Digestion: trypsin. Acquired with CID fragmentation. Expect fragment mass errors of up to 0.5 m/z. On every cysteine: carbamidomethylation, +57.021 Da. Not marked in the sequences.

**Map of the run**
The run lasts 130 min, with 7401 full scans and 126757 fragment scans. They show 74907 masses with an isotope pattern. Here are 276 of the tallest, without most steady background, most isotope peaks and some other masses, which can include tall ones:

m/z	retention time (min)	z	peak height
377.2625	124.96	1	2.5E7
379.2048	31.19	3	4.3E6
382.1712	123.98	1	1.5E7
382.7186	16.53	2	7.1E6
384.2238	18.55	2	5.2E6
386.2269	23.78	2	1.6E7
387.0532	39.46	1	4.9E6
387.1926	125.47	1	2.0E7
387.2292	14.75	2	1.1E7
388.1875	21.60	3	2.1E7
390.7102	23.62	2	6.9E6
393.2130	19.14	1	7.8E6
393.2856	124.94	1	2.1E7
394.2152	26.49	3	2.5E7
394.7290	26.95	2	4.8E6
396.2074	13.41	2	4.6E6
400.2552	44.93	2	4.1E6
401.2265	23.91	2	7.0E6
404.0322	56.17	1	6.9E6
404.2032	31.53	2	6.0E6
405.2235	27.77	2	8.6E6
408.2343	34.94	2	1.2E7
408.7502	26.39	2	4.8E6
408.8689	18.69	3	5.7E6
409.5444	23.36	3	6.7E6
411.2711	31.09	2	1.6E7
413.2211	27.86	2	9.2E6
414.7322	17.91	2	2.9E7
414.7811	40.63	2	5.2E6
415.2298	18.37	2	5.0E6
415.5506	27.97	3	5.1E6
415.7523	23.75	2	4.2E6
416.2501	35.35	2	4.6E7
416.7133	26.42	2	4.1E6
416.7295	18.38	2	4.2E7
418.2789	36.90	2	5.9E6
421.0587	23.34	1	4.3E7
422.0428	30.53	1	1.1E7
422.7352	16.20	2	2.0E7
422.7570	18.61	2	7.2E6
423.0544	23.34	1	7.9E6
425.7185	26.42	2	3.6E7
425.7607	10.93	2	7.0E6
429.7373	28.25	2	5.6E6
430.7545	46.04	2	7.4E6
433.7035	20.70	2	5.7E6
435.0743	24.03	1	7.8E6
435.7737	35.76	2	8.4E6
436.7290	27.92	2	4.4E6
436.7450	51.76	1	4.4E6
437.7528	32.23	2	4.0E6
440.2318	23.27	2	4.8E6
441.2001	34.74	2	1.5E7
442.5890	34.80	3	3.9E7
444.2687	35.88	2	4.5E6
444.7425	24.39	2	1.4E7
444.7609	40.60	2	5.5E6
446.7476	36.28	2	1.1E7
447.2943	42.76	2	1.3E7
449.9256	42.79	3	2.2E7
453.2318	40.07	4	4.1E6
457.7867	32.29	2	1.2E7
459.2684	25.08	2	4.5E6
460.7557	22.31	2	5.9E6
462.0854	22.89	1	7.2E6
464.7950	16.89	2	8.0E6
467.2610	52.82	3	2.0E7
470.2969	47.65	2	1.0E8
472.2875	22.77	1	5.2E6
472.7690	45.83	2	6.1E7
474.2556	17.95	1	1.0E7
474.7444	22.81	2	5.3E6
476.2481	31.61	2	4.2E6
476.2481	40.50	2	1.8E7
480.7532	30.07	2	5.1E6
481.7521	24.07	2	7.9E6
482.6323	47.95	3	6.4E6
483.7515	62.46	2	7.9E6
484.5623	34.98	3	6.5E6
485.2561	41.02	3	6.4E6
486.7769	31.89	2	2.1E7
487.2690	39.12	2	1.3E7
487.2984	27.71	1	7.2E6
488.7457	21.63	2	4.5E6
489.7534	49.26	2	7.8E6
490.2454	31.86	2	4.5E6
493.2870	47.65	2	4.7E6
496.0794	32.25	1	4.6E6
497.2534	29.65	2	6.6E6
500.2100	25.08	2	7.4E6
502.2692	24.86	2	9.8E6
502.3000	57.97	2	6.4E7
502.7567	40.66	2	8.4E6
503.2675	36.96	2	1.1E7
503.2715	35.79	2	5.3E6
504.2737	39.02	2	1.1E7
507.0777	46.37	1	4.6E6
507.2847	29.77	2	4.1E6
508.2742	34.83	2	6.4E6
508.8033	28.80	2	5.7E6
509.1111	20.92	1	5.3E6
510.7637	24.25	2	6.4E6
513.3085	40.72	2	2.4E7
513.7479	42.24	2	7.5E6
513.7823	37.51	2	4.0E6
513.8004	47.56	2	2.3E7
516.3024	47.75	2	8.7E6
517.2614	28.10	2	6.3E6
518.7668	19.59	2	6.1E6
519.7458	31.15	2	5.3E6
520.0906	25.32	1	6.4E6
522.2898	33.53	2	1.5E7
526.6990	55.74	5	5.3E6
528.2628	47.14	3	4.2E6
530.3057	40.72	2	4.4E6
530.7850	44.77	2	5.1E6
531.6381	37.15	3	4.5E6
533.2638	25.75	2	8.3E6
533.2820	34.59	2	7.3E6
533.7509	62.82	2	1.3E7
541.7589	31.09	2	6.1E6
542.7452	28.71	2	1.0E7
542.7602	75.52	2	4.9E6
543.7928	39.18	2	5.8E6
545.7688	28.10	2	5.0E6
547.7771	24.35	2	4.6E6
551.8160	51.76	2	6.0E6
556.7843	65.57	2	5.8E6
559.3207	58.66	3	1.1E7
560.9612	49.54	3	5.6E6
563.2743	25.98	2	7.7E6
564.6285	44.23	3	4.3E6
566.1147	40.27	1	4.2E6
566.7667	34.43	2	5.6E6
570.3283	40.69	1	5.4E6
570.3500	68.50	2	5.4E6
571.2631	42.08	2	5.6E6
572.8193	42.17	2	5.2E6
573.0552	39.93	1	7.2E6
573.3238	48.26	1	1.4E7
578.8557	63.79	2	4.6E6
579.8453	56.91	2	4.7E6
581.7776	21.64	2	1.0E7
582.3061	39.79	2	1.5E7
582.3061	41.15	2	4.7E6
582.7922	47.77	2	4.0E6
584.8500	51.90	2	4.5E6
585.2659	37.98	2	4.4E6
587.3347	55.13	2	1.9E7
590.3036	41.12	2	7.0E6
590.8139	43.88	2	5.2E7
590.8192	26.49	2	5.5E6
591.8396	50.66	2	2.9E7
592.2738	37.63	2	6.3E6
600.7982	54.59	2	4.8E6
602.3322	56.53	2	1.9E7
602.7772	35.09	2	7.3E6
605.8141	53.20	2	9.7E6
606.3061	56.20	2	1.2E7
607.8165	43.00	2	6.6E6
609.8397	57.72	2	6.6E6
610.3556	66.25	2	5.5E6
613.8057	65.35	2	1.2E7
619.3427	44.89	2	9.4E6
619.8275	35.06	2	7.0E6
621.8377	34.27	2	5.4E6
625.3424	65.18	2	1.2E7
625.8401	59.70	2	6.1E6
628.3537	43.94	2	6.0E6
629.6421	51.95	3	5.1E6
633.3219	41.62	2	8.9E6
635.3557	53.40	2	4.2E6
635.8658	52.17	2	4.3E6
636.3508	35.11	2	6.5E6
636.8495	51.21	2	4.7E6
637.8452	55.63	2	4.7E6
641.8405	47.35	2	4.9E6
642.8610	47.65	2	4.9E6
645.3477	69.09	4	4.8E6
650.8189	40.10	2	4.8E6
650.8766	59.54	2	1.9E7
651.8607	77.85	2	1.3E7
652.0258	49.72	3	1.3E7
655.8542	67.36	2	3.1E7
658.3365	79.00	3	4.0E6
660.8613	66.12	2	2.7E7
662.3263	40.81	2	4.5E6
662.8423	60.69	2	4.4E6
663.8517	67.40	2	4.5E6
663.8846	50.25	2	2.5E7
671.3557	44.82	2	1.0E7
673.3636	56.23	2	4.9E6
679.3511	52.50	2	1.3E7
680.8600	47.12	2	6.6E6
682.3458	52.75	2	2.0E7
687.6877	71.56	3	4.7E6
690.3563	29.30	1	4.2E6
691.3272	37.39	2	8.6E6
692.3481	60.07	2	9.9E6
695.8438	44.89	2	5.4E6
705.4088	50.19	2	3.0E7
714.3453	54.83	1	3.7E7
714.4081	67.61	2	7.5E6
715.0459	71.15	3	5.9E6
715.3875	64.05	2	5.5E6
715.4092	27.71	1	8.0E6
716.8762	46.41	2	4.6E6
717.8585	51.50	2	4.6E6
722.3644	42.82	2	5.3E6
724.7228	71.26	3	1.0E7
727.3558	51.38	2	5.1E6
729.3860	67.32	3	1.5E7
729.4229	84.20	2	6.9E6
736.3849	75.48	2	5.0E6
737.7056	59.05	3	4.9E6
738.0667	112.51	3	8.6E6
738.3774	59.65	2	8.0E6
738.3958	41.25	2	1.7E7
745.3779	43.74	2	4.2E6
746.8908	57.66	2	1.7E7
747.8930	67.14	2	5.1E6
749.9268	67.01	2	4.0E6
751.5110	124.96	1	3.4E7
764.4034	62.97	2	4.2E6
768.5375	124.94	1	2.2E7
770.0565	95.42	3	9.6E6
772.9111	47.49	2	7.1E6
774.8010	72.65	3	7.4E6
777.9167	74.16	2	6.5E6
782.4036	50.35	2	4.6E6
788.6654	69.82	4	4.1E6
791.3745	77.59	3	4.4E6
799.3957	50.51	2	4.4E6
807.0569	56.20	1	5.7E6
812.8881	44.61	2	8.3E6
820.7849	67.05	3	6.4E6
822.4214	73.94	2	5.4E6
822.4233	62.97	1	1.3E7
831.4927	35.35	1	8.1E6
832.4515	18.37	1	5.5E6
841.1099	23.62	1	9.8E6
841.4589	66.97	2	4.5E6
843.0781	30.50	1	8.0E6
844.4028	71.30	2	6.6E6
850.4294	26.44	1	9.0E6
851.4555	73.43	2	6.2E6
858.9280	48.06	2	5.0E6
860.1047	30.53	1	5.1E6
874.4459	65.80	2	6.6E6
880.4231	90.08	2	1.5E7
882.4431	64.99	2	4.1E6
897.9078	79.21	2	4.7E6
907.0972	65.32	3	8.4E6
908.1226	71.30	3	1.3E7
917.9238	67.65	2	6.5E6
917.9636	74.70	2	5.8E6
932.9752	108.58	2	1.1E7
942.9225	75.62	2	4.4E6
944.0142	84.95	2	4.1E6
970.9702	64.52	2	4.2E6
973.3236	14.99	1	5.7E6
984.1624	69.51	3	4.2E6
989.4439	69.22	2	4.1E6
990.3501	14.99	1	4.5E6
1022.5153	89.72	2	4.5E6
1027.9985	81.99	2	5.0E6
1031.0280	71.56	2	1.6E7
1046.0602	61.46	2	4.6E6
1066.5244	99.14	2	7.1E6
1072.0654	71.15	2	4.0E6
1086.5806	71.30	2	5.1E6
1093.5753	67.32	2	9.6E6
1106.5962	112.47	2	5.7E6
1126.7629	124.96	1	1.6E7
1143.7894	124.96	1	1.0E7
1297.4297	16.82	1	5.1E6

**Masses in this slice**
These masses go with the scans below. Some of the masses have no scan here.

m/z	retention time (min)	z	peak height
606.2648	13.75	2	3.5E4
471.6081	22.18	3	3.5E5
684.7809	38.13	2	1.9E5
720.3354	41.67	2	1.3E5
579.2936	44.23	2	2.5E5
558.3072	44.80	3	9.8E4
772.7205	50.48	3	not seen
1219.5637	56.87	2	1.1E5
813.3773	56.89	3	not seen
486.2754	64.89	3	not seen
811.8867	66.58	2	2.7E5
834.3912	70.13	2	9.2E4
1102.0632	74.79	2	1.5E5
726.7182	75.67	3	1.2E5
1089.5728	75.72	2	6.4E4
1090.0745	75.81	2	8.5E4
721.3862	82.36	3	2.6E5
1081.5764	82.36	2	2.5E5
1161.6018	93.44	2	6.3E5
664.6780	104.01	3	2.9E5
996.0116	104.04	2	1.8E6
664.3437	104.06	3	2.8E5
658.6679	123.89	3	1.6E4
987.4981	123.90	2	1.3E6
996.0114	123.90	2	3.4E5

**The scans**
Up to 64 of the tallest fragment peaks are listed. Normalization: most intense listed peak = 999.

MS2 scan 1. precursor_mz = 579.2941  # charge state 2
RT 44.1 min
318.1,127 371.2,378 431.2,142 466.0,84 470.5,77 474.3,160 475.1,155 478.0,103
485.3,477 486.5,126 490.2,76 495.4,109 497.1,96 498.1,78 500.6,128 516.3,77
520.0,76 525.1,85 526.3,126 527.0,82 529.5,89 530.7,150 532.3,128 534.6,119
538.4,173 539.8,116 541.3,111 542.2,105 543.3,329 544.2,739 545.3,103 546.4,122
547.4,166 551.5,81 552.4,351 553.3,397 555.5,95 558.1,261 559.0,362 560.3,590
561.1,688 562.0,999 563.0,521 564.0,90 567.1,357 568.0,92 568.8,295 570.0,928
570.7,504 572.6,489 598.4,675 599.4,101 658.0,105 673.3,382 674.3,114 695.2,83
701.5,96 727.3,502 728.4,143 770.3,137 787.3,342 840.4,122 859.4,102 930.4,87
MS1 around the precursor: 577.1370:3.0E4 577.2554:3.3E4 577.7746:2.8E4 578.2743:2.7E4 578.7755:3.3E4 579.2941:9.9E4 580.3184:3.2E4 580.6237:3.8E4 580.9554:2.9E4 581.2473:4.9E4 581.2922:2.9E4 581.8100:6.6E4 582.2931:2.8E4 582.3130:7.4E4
Matched peaks: {"371.2": "y3 +PVR", "485.3": "y4 +N", "598.4": "y5 +I", "727.3": "y6 +E", "840.4": "y7 +L", "318.1": "b3 +DSD", "431.2": "b4 +L", "560.3": "b5 +E", "673.3": "b6 +I", "787.3": "b7 +N", "770.3": "b7-17", "570.0": "prec-18^2", "599.4": "y5+i", "674.3": "b6+i", "728.4": "y6+i"}
Possible identities:
1) DSDLEINPVR: 0.99

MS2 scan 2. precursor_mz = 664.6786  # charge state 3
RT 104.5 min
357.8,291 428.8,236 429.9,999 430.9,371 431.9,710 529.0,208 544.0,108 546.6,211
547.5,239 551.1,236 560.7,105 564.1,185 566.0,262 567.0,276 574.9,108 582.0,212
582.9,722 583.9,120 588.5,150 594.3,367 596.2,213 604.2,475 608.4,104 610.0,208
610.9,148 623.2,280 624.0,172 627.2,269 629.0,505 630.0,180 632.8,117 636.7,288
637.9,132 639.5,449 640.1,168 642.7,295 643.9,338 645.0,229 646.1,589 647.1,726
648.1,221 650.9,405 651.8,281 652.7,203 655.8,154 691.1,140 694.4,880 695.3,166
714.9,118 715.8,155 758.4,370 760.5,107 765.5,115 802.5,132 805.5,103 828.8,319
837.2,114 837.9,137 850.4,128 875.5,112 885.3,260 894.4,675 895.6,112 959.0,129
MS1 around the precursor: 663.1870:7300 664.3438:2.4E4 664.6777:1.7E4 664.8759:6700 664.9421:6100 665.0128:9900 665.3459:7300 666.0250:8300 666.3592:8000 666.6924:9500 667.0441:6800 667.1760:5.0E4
Matched peaks: {"604.2": "y7", "594.3": "b11^2", "650.9": "b12^2 +I", "694.4": "b13^2 +S", "758.4": "b15^2 +GA", "894.4": "b18^2 +SAL"}
Possible identities:
1) QASITTELTEIISGASALEG isolated at M+1: 0.60

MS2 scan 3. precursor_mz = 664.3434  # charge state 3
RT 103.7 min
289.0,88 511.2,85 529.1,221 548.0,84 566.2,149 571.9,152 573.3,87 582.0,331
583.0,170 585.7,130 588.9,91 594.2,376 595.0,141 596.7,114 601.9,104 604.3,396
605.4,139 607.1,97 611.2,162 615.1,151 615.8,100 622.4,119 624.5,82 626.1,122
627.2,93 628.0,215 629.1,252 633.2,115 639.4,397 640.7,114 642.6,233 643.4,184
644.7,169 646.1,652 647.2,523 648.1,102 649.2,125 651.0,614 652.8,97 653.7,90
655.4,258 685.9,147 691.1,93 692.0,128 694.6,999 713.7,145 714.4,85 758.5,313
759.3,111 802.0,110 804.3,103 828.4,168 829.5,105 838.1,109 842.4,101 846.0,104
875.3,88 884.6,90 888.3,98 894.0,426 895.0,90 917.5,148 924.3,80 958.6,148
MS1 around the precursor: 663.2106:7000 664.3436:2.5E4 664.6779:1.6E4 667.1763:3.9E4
Matched peaks: {"604.3": "y7", "691.1": "y8 +S", "804.3": "y9 +I", "917.5": "y10 +I", "594.2": "b11^2", "651.0": "b12^2 +I", "694.6": "b13^2 +S", "758.5": "b15^2 +GA", "802.0": "b16^2 +S", "894.0": "b18^2 +AL", "958.6": "b19^2 +E", "605.4": "y7+i"}
Possible identities:
1) QASITTELTEIISGASALEG: 0.90

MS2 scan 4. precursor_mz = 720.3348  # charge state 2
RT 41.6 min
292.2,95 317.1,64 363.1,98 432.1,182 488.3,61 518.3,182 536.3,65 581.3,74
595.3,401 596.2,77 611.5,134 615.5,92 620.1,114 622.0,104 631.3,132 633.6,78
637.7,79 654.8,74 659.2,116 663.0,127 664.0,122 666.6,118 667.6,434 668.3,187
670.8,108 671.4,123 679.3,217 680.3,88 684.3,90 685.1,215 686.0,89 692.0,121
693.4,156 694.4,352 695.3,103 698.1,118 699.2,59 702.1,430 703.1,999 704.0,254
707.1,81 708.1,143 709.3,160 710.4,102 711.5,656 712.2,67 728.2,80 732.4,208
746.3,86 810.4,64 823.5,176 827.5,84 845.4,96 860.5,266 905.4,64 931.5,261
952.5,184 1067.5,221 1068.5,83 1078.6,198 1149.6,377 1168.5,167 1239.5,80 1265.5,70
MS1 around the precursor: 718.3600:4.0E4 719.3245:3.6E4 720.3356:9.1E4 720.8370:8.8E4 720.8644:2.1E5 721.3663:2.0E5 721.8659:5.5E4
Matched peaks: {"317.1": "y3 +AAR", "432.1": "y4 +D", "595.3": "y5 +Y", "694.4": "y6 +V", "823.5": "y7 +E", "952.5": "y8 +E", "1067.5": "y9 +D", "1168.5": "y10 +T", "1239.5": "y11 +A", "488.3": "b5", "746.3": "b7 +EE", "845.4": "b8 +V", "1265.5": "b12", "654.8": "y12-18^2", "711.5": "prec-18^2", "596.2": "y5+i", "695.3": "y6+i", "1068.5": "y9+i"}
Possible identities:
1) LSATDEEVYDAAR: 0.99

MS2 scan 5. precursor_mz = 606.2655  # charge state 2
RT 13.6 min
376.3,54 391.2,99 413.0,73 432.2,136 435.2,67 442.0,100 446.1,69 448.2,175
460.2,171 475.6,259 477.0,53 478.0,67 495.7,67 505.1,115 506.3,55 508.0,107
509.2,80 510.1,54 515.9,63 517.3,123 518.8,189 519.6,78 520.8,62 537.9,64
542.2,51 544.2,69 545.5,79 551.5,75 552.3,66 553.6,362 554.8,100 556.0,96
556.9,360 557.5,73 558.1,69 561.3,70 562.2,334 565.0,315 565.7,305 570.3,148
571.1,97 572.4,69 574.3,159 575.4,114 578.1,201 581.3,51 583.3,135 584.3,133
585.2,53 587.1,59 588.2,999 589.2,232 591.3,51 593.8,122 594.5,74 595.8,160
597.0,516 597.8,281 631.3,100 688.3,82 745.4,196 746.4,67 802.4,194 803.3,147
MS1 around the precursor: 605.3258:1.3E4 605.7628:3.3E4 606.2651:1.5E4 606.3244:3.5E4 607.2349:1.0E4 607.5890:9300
Matched peaks: {"460.2": "y6", "517.3": "y7 +G", "574.3": "y8 +G", "631.3": "y9 +G", "688.3": "y10 +G", "745.4": "y11 +G", "802.4": "y12 +G", "518.8": "y14^2 +SF", "391.2": "b4-18", "448.2": "b5-18", "562.2": "b7-18 or y15^2", "597.0": "prec-18^2", "746.4": "y11+i"}
Possible identities:
1) SSSFGGGGGGGGGGGR isolated at M+1: 0.99

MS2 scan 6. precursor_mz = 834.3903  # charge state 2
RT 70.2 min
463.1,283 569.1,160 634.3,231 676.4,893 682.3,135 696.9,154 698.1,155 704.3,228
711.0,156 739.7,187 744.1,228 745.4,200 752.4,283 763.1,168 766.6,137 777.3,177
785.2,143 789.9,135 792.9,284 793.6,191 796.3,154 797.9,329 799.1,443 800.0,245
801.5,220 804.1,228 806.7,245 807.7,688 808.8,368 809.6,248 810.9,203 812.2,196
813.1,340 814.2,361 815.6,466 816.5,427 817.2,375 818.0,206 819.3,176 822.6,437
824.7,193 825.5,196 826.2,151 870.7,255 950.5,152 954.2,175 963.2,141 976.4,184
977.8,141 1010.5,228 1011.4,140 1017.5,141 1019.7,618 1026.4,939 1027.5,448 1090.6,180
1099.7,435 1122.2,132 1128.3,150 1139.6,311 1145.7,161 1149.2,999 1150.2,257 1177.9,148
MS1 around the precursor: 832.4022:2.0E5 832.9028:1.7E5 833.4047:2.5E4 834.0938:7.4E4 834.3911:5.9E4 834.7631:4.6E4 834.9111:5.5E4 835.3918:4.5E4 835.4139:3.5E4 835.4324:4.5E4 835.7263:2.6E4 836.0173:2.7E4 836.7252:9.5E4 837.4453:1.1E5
Matched peaks: {"569.1": "y4", "1026.4": "y8", "1139.6": "y9 +I", "1099.7": "b9", "1027.5": "y8+i"}
Possible identities:
1) INDWISLQECFDK: 0.90

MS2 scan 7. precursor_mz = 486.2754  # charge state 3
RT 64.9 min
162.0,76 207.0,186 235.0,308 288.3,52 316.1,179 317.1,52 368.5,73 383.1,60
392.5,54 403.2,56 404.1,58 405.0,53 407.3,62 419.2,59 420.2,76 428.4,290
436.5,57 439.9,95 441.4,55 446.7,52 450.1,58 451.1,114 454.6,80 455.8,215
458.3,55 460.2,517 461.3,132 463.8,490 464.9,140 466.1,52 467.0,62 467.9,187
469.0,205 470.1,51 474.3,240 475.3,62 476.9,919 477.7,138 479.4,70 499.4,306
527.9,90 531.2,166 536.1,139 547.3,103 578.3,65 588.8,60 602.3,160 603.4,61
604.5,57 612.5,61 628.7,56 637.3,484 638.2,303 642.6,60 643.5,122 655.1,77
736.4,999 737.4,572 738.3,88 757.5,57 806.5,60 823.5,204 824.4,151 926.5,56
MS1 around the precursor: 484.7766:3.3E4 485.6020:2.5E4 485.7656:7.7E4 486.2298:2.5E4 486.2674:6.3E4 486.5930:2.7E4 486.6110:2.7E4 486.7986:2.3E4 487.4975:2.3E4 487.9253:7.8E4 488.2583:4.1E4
Matched peaks: {"288.3": "y2 +LR", "403.2": "y3 +D", "460.2": "y4 +G", "531.2": "y5 +A", "602.3": "y6 +A", "536.1": "y11^2", "428.4": "b10^2", "926.5": "b11 +A", "463.8": "b11^2", "499.4": "b12^2 +A", "527.9": "b13^2 +G", "476.9": "y10-18^2", "454.6": "b11-18^2", "461.3": "y4+i", "603.4": "y6+i"}
Possible identities:
1) ATAAATLALAAAGDLR: 0.90

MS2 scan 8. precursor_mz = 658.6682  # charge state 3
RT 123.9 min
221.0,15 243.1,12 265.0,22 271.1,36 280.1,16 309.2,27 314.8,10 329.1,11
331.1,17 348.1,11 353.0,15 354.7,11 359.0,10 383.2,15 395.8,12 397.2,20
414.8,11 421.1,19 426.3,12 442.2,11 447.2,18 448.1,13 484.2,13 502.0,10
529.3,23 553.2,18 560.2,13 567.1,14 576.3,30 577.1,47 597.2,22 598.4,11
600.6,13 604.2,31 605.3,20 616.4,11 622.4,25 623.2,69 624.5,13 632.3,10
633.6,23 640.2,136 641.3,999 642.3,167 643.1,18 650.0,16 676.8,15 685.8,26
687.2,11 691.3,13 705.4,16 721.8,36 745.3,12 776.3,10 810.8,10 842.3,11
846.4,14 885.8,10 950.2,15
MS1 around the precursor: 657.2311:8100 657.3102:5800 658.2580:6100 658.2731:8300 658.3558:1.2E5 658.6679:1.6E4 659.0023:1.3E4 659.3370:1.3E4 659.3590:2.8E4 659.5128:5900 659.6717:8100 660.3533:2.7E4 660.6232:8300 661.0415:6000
Matched peaks: {"604.2": "y7", "685.8": "b13^2", "633.6": "b12-18^2"}
Possible identities:
1) [Gln->pyro-Glu]-QASITTELTEIISGASALEG: 0.60

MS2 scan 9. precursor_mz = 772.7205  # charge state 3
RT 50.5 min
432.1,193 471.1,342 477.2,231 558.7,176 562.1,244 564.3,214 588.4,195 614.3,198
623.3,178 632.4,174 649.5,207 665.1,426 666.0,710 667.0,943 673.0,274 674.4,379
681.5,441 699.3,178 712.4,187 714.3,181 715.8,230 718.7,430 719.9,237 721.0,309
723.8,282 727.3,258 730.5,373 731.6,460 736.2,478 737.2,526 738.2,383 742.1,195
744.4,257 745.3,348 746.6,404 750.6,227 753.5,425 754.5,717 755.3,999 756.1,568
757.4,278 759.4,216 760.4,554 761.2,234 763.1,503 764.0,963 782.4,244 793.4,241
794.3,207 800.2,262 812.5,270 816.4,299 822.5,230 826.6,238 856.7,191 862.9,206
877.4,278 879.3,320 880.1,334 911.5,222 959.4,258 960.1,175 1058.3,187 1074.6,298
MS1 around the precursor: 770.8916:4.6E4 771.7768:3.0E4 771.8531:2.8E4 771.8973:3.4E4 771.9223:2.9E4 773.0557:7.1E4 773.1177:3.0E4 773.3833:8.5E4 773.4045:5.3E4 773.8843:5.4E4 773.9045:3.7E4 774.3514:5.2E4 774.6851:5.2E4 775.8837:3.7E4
Matched peaks: {"477.2": "y4", "564.3": "y5 +S", "665.1": "y6 +T", "736.2": "y7 +A", "880.1": "y9 +SG", "879.3": "y18^2", "959.4": "y19^2 +C", "1058.3": "y21^2 +VV", "718.7": "b14^2", "826.6": "b17^2 +SGA", "911.5": "b19-18^2", "753.5": "b15-18^2 or y15^2", "793.4": "y8 or y16-18^2"}
Possible identities:
1) VTVVCPGPIETPVSSGATSSSQR: 0.99

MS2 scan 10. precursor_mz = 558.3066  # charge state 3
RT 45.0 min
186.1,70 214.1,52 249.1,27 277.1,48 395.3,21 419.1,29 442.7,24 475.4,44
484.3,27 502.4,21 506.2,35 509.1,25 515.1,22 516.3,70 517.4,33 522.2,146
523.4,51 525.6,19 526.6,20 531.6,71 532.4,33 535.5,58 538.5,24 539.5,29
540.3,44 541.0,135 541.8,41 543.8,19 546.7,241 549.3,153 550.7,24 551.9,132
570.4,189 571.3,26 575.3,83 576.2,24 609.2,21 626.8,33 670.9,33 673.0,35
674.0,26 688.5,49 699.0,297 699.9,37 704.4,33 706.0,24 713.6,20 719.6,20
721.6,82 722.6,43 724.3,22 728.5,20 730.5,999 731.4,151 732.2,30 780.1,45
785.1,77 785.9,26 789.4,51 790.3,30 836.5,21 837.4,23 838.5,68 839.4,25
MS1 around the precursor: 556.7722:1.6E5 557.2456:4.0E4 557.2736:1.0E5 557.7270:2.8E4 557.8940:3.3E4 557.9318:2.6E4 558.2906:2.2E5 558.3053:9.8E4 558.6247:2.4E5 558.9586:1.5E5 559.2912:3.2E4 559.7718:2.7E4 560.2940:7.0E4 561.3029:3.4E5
Matched peaks: {"724.3": "y6", "837.4": "y7 +I", "836.5": "b8"}
Possible identities:
1) NIVPQIGNIM[Oxidation]STITR: 0.30

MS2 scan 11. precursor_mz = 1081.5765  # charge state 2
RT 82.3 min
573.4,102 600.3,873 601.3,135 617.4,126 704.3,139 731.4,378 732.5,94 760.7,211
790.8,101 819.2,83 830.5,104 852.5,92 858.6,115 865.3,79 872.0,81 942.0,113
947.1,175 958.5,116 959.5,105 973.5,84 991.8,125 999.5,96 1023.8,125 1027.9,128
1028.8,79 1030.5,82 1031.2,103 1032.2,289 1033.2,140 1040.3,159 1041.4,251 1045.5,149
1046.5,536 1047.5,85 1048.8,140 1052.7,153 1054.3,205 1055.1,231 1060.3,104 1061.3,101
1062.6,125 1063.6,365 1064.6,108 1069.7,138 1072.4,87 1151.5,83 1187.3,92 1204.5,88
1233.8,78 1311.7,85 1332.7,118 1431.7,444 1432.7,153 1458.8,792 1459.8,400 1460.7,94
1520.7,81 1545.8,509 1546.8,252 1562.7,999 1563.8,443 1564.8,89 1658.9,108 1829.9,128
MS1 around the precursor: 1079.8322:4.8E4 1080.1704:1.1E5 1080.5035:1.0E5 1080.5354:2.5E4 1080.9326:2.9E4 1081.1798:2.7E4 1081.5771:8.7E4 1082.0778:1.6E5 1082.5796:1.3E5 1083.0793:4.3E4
Matched peaks: {"600.3": "y5", "731.4": "y6 +M", "830.5": "y7 +V", "958.5": "y8 +Q", "1458.8": "y12", "1545.8": "y13 +S", "1658.9": "y14 +L", "865.3": "y15^2 +A", "947.1": "y16^2 +Y", "1046.5": "y18^2 +VV", "617.4": "b6", "704.3": "b7 +S", "1204.5": "b11", "1332.7": "b12 +Q", "1431.7": "b13 +V", "1562.7": "b14 +M", "1829.9": "b17 +PGL", "1072.4": "prec-18^2", "601.3": "y5+i", "732.5": "y6+i", "1432.7": "b13+i", "1459.8": "y12+i", "1546.8": "y13+i", "1563.8": "b14+i"}
Possible identities:
1) AVVYALSPFQQQVMPGLWK: 0.99

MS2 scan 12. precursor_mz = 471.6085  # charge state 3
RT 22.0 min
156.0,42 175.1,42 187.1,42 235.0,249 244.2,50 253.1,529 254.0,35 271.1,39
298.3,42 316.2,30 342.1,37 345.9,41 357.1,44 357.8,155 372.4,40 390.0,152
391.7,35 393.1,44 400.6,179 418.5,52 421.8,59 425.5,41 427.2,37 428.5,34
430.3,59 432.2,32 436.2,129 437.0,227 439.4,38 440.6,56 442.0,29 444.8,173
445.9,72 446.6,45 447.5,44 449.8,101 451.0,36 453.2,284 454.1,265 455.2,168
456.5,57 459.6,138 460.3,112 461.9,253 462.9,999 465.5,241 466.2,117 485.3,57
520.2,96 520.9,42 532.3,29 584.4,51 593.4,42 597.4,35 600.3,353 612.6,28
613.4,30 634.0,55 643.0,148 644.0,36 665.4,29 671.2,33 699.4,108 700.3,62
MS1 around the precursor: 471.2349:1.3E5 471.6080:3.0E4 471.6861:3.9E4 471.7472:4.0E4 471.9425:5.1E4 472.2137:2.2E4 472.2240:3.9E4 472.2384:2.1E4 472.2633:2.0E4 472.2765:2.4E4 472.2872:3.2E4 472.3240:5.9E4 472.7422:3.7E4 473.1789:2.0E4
Matched peaks: {"244.2": "y2 +PK", "372.4": "y3 +K", "485.3": "y4 +L", "613.4": "y5 +Q", "357.8": "y6^2 +T", "643.0": "y11^2", "699.4": "b6", "400.6": "b7^2 +T", "462.9": "y8-18^2", "453.2": "b4-18", "700.3": "b6+i"}
Possible identities:
1) KVNEIDTQLKPK: 0.90

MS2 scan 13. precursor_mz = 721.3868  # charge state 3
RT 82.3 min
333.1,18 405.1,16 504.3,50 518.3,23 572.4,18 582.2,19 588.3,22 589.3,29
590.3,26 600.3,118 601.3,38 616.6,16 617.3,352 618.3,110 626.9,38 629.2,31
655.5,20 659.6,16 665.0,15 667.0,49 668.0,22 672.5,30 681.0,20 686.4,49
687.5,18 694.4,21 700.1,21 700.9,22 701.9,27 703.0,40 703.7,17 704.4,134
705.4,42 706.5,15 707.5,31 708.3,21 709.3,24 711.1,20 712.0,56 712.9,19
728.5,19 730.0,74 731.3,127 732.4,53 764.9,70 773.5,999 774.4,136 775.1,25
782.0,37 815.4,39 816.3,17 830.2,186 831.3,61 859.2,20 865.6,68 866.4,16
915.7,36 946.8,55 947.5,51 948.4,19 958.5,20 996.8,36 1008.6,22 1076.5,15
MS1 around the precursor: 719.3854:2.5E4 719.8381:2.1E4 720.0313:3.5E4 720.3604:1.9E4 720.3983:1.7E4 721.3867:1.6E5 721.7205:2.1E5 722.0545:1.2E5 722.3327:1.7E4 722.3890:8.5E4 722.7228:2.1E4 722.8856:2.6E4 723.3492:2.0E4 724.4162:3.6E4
The same neutral mass as scan 11, at another charge and at about the same time. The peaks in common include scan 11's b6, b7, y5, y6, y8 and y15^2.
Matched peaks: {"600.3": "y5", "731.3": "y6 +M", "958.5": "y8 +QV", "730.0": "y12^2", "773.5": "y13^2 +S", "830.2": "y14^2 +L", "865.6": "y15^2 +A", "504.3": "b5", "617.3": "b6 +L", "704.4": "b7 +S", "1076.5": "b10 +PFQ", "667.0": "b12^2 +QQ", "782.0": "b14^2 +VM", "1008.6": "b18^2", "686.4": "b7-18", "601.3": "y5+i", "618.3": "b6+i", "687.5": "b7-18+i", "705.4": "b7+i", "732.4": "y6+i"}
Possible identities:
1) AVVYALSPFQQQVMPGLWK: 0.99

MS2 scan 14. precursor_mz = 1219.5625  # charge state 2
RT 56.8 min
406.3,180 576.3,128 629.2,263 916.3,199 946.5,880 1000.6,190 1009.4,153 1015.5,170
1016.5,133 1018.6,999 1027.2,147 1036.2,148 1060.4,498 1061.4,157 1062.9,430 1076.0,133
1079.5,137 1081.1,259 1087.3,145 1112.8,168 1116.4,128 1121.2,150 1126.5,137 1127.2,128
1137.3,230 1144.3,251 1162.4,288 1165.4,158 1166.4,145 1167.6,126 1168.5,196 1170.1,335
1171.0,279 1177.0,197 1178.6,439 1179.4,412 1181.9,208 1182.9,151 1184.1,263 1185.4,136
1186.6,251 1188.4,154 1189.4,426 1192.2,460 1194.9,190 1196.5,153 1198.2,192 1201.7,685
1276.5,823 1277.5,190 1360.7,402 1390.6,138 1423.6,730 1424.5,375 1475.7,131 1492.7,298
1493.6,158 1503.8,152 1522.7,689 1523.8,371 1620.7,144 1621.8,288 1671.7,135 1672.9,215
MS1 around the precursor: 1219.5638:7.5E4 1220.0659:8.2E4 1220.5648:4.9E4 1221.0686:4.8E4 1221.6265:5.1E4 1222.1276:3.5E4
Matched peaks: {"406.3": "y4", "576.3": "y6 +AV", "946.5": "y10", "1060.4": "y11 +N", "1189.4": "y12 +E", "1276.5": "y13 +S", "1423.6": "y14 +F", "1522.7": "y15 +V", "1621.8": "y16 +V", "1018.6": "y20^2", "1076.0": "y21^2 +D", "916.3": "b9", "1015.5": "b10 +V", "1492.7": "b14", "1475.7": "b14-17", "1016.5": "b10+i", "1061.4": "y11+i", "1277.5": "y13+i", "1424.5": "y14+i", "1493.6": "b14+i", "1523.8": "y15+i"}
Possible identities:
1) STVDPSTEVVFSENPDSAAVDSGK: 0.90

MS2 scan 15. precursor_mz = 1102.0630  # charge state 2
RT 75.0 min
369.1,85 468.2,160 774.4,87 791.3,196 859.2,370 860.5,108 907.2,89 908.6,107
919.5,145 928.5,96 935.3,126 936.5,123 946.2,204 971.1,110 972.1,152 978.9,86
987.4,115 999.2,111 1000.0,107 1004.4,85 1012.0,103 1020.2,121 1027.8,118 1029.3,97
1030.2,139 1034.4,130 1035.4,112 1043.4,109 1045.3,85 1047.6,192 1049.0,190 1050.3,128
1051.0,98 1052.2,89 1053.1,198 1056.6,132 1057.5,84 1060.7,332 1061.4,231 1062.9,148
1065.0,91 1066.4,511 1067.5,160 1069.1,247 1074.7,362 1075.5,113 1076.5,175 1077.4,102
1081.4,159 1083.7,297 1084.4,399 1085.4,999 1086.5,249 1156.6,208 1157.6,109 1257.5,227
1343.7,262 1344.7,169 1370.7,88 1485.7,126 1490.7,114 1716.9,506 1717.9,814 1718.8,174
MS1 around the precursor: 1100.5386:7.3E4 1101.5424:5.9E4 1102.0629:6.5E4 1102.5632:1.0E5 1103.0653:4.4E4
Matched peaks: {"774.4": "y7", "1085.4": "y10 +PDV", "1156.6": "y11 +A", "1257.5": "y12 +T", "1370.7": "y13 +I", "1485.7": "y14 +D", "946.2": "b8", "1047.6": "b9 +T", "928.5": "b8-18", "1029.3": "b9-18", "1030.2": "b9-17", "1086.5": "y10+i", "1157.6": "y11+i"}
Possible identities:
1) NNIQTFDITAPDVGVVNMVR: 0.85

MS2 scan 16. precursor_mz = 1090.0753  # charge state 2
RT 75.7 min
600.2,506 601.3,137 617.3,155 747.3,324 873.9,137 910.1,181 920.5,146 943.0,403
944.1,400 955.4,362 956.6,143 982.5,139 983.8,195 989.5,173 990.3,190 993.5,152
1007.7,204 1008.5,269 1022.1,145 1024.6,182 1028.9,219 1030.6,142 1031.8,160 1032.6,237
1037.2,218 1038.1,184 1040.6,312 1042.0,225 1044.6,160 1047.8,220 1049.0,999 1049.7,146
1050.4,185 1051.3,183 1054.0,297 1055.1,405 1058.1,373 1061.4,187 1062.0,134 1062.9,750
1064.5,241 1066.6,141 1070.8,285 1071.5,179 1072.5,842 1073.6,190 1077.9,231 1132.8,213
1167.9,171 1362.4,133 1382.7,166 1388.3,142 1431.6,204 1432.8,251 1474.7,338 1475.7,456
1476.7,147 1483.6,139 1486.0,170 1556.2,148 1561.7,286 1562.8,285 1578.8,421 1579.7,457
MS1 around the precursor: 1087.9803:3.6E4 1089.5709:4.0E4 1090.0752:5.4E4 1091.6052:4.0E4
Matched peaks: no ion series assigned
Possible identities: none found

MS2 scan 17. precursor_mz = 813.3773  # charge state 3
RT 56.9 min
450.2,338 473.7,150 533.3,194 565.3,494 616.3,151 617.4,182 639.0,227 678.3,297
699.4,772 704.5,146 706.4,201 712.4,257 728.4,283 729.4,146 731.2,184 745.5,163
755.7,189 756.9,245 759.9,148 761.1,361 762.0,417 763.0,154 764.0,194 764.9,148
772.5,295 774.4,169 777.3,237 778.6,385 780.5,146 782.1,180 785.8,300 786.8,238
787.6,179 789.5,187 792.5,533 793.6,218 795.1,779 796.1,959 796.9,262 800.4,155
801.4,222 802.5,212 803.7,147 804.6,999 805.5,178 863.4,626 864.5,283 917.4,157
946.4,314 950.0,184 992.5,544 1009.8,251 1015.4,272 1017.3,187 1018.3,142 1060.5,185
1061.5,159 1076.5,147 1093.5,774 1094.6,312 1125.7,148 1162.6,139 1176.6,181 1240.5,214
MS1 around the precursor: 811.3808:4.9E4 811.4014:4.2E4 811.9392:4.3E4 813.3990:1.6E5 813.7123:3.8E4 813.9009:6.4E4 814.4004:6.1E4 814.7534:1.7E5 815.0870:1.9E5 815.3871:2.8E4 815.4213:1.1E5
The same neutral mass as scan 14, at another charge and at about the same time. Recurring here: scan 14's b10, y10, y11 and y21^2.
Matched peaks: {"946.4": "y10", "473.7": "y10^2", "1060.5": "y11 +N", "639.0": "y13^2 +SE", "712.4": "y14^2 +F", "762.0": "y15^2 +V", "1076.5": "y21^2", "1125.7": "y22^2 +V", "1015.4": "b10", "1162.6": "b11 +F", "1017.3": "b20^2"}
Possible identities:
1) STVDPSTEVVFSENPDSAAVDSGK: 0.90

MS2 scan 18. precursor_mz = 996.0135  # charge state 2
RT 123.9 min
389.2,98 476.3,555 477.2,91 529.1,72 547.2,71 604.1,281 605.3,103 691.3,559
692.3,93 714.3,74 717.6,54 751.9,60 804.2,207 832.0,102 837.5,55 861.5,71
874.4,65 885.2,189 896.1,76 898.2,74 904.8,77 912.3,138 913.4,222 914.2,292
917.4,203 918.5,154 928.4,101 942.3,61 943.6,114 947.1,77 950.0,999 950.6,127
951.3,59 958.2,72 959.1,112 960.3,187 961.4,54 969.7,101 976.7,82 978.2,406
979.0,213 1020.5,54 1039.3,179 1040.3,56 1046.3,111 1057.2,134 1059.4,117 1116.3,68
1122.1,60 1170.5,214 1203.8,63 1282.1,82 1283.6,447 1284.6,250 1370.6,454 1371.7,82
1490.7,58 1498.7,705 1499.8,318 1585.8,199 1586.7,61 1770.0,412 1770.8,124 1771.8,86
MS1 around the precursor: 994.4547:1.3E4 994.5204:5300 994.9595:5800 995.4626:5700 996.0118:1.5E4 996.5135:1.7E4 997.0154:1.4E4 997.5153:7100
The same neutral mass as scan 3, at another charge, but 20 min later. Shared peaks include that scan's y7, y8, y9 and y10.
Matched peaks: {"389.2": "y4", "476.3": "y5 +S", "547.2": "y6 +A", "604.1": "y7 +G", "691.3": "y8 +S", "804.2": "y9 +I", "917.4": "y10 +I", "1046.3": "y11 +E", "1490.7": "y15", "714.3": "b7-17", "928.4": "b9-17", "1170.5": "b11-17", "1283.6": "b12-17", "1370.6": "b13-17", "1498.7": "b15-17", "1585.8": "b16-17", "1770.0": "b18-17", "477.2": "y5+i", "605.3": "y7+i", "692.3": "y8+i", "1284.6": "b12-17+i", "1371.7": "b13-17+i", "1499.8": "b15-17+i", "1586.7": "b16-17+i", "1770.8": "b18-17+i"}
Possible identities:
1) QASITTELTEIISGASALEG: 0.90

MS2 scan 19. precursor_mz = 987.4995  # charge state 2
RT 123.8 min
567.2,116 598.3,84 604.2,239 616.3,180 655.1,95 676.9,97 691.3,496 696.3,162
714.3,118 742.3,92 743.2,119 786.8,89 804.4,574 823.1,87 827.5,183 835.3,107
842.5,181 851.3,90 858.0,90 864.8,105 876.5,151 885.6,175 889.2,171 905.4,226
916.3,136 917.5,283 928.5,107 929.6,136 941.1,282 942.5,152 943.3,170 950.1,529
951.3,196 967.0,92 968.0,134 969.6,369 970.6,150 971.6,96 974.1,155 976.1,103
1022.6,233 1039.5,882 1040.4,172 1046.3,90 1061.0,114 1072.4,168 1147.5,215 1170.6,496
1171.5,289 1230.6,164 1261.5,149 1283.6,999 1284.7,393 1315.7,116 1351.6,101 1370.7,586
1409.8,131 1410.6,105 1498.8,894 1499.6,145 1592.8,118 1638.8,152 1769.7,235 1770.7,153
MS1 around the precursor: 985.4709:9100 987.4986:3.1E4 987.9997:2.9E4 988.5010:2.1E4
Compared with scan 3, this peptide measures about 17.02 Da lighter. Shared peaks include scan 3's y7, y8, y9 and y10.
Matched peaks: {"604.2": "y7", "691.3": "y8 +S", "804.4": "y9 +I", "917.5": "y10 +I", "1046.3": "y11 +E", "1147.5": "y12 +T", "714.3": "b7", "827.5": "b8 +L", "928.5": "b9 +T", "1170.6": "b11 +EI", "1283.6": "b12 +I", "1370.7": "b13 +S", "1498.8": "b15 +GA", "567.2": "b6-18", "696.3": "b7-18", "1039.5": "b10-18", "1409.8": "b14-18", "1638.8": "b17-18", "1040.4": "b10-18+i", "1171.5": "b11+i", "1284.7": "b12+i", "1410.6": "b14-18+i", "1499.6": "b15+i"}
Possible identities:
1) [Gln->pyro-Glu]-QASITTELTEIISGASALEG: 0.90

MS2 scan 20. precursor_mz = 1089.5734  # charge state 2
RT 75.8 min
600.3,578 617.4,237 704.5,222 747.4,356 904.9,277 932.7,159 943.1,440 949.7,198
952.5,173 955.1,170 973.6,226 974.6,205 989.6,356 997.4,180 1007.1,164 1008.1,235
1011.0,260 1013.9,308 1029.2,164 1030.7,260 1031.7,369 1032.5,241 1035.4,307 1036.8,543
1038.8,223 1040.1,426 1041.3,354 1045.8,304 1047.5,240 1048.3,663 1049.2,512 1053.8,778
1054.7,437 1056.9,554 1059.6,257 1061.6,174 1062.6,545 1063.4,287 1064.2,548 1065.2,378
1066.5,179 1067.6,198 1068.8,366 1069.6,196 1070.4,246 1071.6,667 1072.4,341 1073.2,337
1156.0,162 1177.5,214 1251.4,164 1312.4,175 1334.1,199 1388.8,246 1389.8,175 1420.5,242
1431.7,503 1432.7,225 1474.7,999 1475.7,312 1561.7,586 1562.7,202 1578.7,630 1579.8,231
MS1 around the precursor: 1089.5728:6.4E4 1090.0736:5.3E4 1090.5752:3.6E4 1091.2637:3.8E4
Compared with scan 13, this peptide measures about 15.99 Da heavier. Recurring here: that scan's b6, b7 and y5. Moved by the same mass: scan 13's y6 to 747.4.
Matched peaks: {"600.3": "y5", "747.4": "y6 +M[Oxidation]", "1474.7": "y12", "1561.7": "y13 +S", "955.1": "y16^2 +YAL", "617.4": "b6", "704.5": "b7 +S", "1431.7": "b13", "1578.7": "b14 +M[Oxidation]", "1432.7": "b13+i", "1475.7": "y12+i", "1562.7": "y13+i", "1579.8": "b14+i"}
Possible identities:
1) AVVYALSPFQQQVM[Oxidation]PGLWK: 0.90

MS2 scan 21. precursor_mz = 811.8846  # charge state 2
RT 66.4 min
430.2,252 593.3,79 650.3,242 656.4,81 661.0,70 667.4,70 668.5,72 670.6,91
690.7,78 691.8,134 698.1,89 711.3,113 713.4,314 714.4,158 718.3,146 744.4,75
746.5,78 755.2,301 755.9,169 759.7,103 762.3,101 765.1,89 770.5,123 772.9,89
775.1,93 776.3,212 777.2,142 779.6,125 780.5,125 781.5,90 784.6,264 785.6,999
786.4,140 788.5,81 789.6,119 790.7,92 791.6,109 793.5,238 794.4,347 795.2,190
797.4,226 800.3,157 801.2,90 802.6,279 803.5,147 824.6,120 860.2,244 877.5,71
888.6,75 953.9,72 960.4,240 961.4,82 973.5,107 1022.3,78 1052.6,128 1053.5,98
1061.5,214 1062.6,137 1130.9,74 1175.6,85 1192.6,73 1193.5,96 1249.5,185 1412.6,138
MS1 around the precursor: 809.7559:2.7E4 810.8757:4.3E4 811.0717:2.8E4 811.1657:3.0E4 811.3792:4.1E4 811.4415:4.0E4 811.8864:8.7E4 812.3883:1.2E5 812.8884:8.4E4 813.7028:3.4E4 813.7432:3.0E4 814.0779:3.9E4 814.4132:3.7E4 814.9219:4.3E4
Matched peaks: {"430.2": "y4", "593.3": "y5 +Y", "650.3": "y6 +G", "797.4": "y7 +F", "960.4": "y8 +Y", "1061.5": "y9 +T", "1192.6": "y10 +M", "1249.5": "y11 +G", "1412.6": "y12 +Y", "755.2": "y13^2 +P", "973.5": "b8", "1193.5": "b10 +GY", "746.5": "y13-18^2", "1175.6": "b10-18 or y10-17", "961.4": "y8+i", "1062.6": "y9+i"}
Possible identities:
1) LPYGMTYFGYPTGR: 0.99

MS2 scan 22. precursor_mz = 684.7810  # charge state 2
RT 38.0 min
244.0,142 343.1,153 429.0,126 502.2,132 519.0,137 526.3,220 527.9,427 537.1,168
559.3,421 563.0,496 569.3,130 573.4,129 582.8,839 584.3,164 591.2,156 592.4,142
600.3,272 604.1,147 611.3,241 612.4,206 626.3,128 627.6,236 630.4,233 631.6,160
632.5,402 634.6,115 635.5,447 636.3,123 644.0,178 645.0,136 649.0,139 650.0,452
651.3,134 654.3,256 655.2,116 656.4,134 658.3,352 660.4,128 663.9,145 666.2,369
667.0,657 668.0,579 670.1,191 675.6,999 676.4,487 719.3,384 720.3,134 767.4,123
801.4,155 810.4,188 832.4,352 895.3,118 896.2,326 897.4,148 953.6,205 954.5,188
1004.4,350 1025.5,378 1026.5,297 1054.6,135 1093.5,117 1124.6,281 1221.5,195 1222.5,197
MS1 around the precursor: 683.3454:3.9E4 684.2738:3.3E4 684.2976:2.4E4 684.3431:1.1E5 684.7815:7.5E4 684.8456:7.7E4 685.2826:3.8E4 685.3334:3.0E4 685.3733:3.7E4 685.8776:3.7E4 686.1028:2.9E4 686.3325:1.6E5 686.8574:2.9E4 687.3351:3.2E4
Matched peaks: {"502.2": "y4", "559.3": "y5 +G", "719.3": "y6 +C", "832.4": "y7 +L", "1004.4": "y9 +GD", "582.8": "y10^2 +C", "1221.5": "y11 +G", "611.3": "y11^2", "537.1": "b5", "810.4": "b7 +LC", "1093.5": "b10 +GPE", "1222.5": "b11 +E", "675.6": "prec-18^2", "720.3": "y6+i"}
Possible identities:
1) FGCGDLCGPEEK: 0.99

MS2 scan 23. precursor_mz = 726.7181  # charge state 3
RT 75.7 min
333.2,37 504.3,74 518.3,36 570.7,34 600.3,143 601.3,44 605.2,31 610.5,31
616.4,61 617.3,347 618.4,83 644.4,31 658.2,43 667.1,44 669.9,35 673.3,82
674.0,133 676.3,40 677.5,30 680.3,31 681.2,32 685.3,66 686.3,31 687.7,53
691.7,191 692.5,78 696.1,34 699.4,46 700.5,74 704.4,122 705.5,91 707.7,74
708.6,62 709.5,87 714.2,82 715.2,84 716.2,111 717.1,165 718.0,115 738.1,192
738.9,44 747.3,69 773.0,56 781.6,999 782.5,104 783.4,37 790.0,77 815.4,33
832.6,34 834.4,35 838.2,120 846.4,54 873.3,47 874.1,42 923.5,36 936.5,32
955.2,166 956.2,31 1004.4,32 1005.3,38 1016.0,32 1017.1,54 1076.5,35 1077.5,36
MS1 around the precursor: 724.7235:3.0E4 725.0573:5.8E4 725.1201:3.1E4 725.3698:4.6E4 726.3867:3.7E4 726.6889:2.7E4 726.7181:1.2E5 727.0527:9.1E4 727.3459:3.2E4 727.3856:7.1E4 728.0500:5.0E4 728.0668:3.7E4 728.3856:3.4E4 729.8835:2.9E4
The same neutral mass as scan 20, in a different charge state and at about the same time. The peaks in common include that scan's b6, b7, y5, y6 and y16^2.
Matched peaks: {"333.2": "y2 +WK", "600.3": "y5 +PGL", "747.3": "y6 +M[Oxidation]", "846.4": "y7 +V", "738.1": "y12^2", "781.6": "y13^2 +S", "838.2": "y14^2 +L", "955.2": "y16^2 +YA", "504.3": "b5", "617.3": "b6 +L", "704.4": "b7 +S", "1076.5": "b10 +PFQ", "716.2": "b13^2 +QQV", "923.5": "b17^2", "601.3": "y5+i", "618.4": "b6+i"}
Possible identities:
1) AVVYALSPFQQQVM[Oxidation]PGLWK: 0.99

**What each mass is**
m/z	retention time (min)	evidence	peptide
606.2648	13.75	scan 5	SSSFGGGGGGGGGGGR isolated at M+1
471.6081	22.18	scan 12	KVNEIDTQLKPK
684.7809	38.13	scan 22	FGCGDLCGPEEK
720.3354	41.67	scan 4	LSATDEEVYDAAR
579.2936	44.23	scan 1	DSDLEINPVR
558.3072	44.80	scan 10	NIVPQIGNIM[Oxidation]STITR (only a guess)
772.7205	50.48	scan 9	VTVVCPGPIETPVSSGATSSSQR
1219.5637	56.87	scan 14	STVDPSTEVVFSENPDSAAVDSGK
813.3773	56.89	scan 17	STVDPSTEVVFSENPDSAAVDSGK
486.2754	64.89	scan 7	ATAAATLALAAAGDLR
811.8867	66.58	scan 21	LPYGMTYFGYPTGR
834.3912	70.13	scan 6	INDWISLQECFDK
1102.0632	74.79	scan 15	NNIQTFDITAPDVGVVNMVR
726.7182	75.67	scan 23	AVVYALSPFQQQVM[Oxidation]PGLWK
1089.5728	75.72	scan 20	AVVYALSPFQQQVM[Oxidation]PGLWK
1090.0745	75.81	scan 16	unlabelled
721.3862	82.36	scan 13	AVVYALSPFQQQVMPGLWK
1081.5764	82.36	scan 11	AVVYALSPFQQQVMPGLWK
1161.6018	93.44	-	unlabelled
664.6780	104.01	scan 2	QASITTELTEIISGASALEG isolated at M+1 (uncertain)
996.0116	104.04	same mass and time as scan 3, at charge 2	QASITTELTEIISGASALEG
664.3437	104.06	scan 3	QASITTELTEIISGASALEG
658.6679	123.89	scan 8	[Gln->pyro-Glu]-QASITTELTEIISGASALEG (uncertain)
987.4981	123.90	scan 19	[Gln->pyro-Glu]-QASITTELTEIISGASALEG
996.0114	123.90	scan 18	QASITTELTEIISGASALEG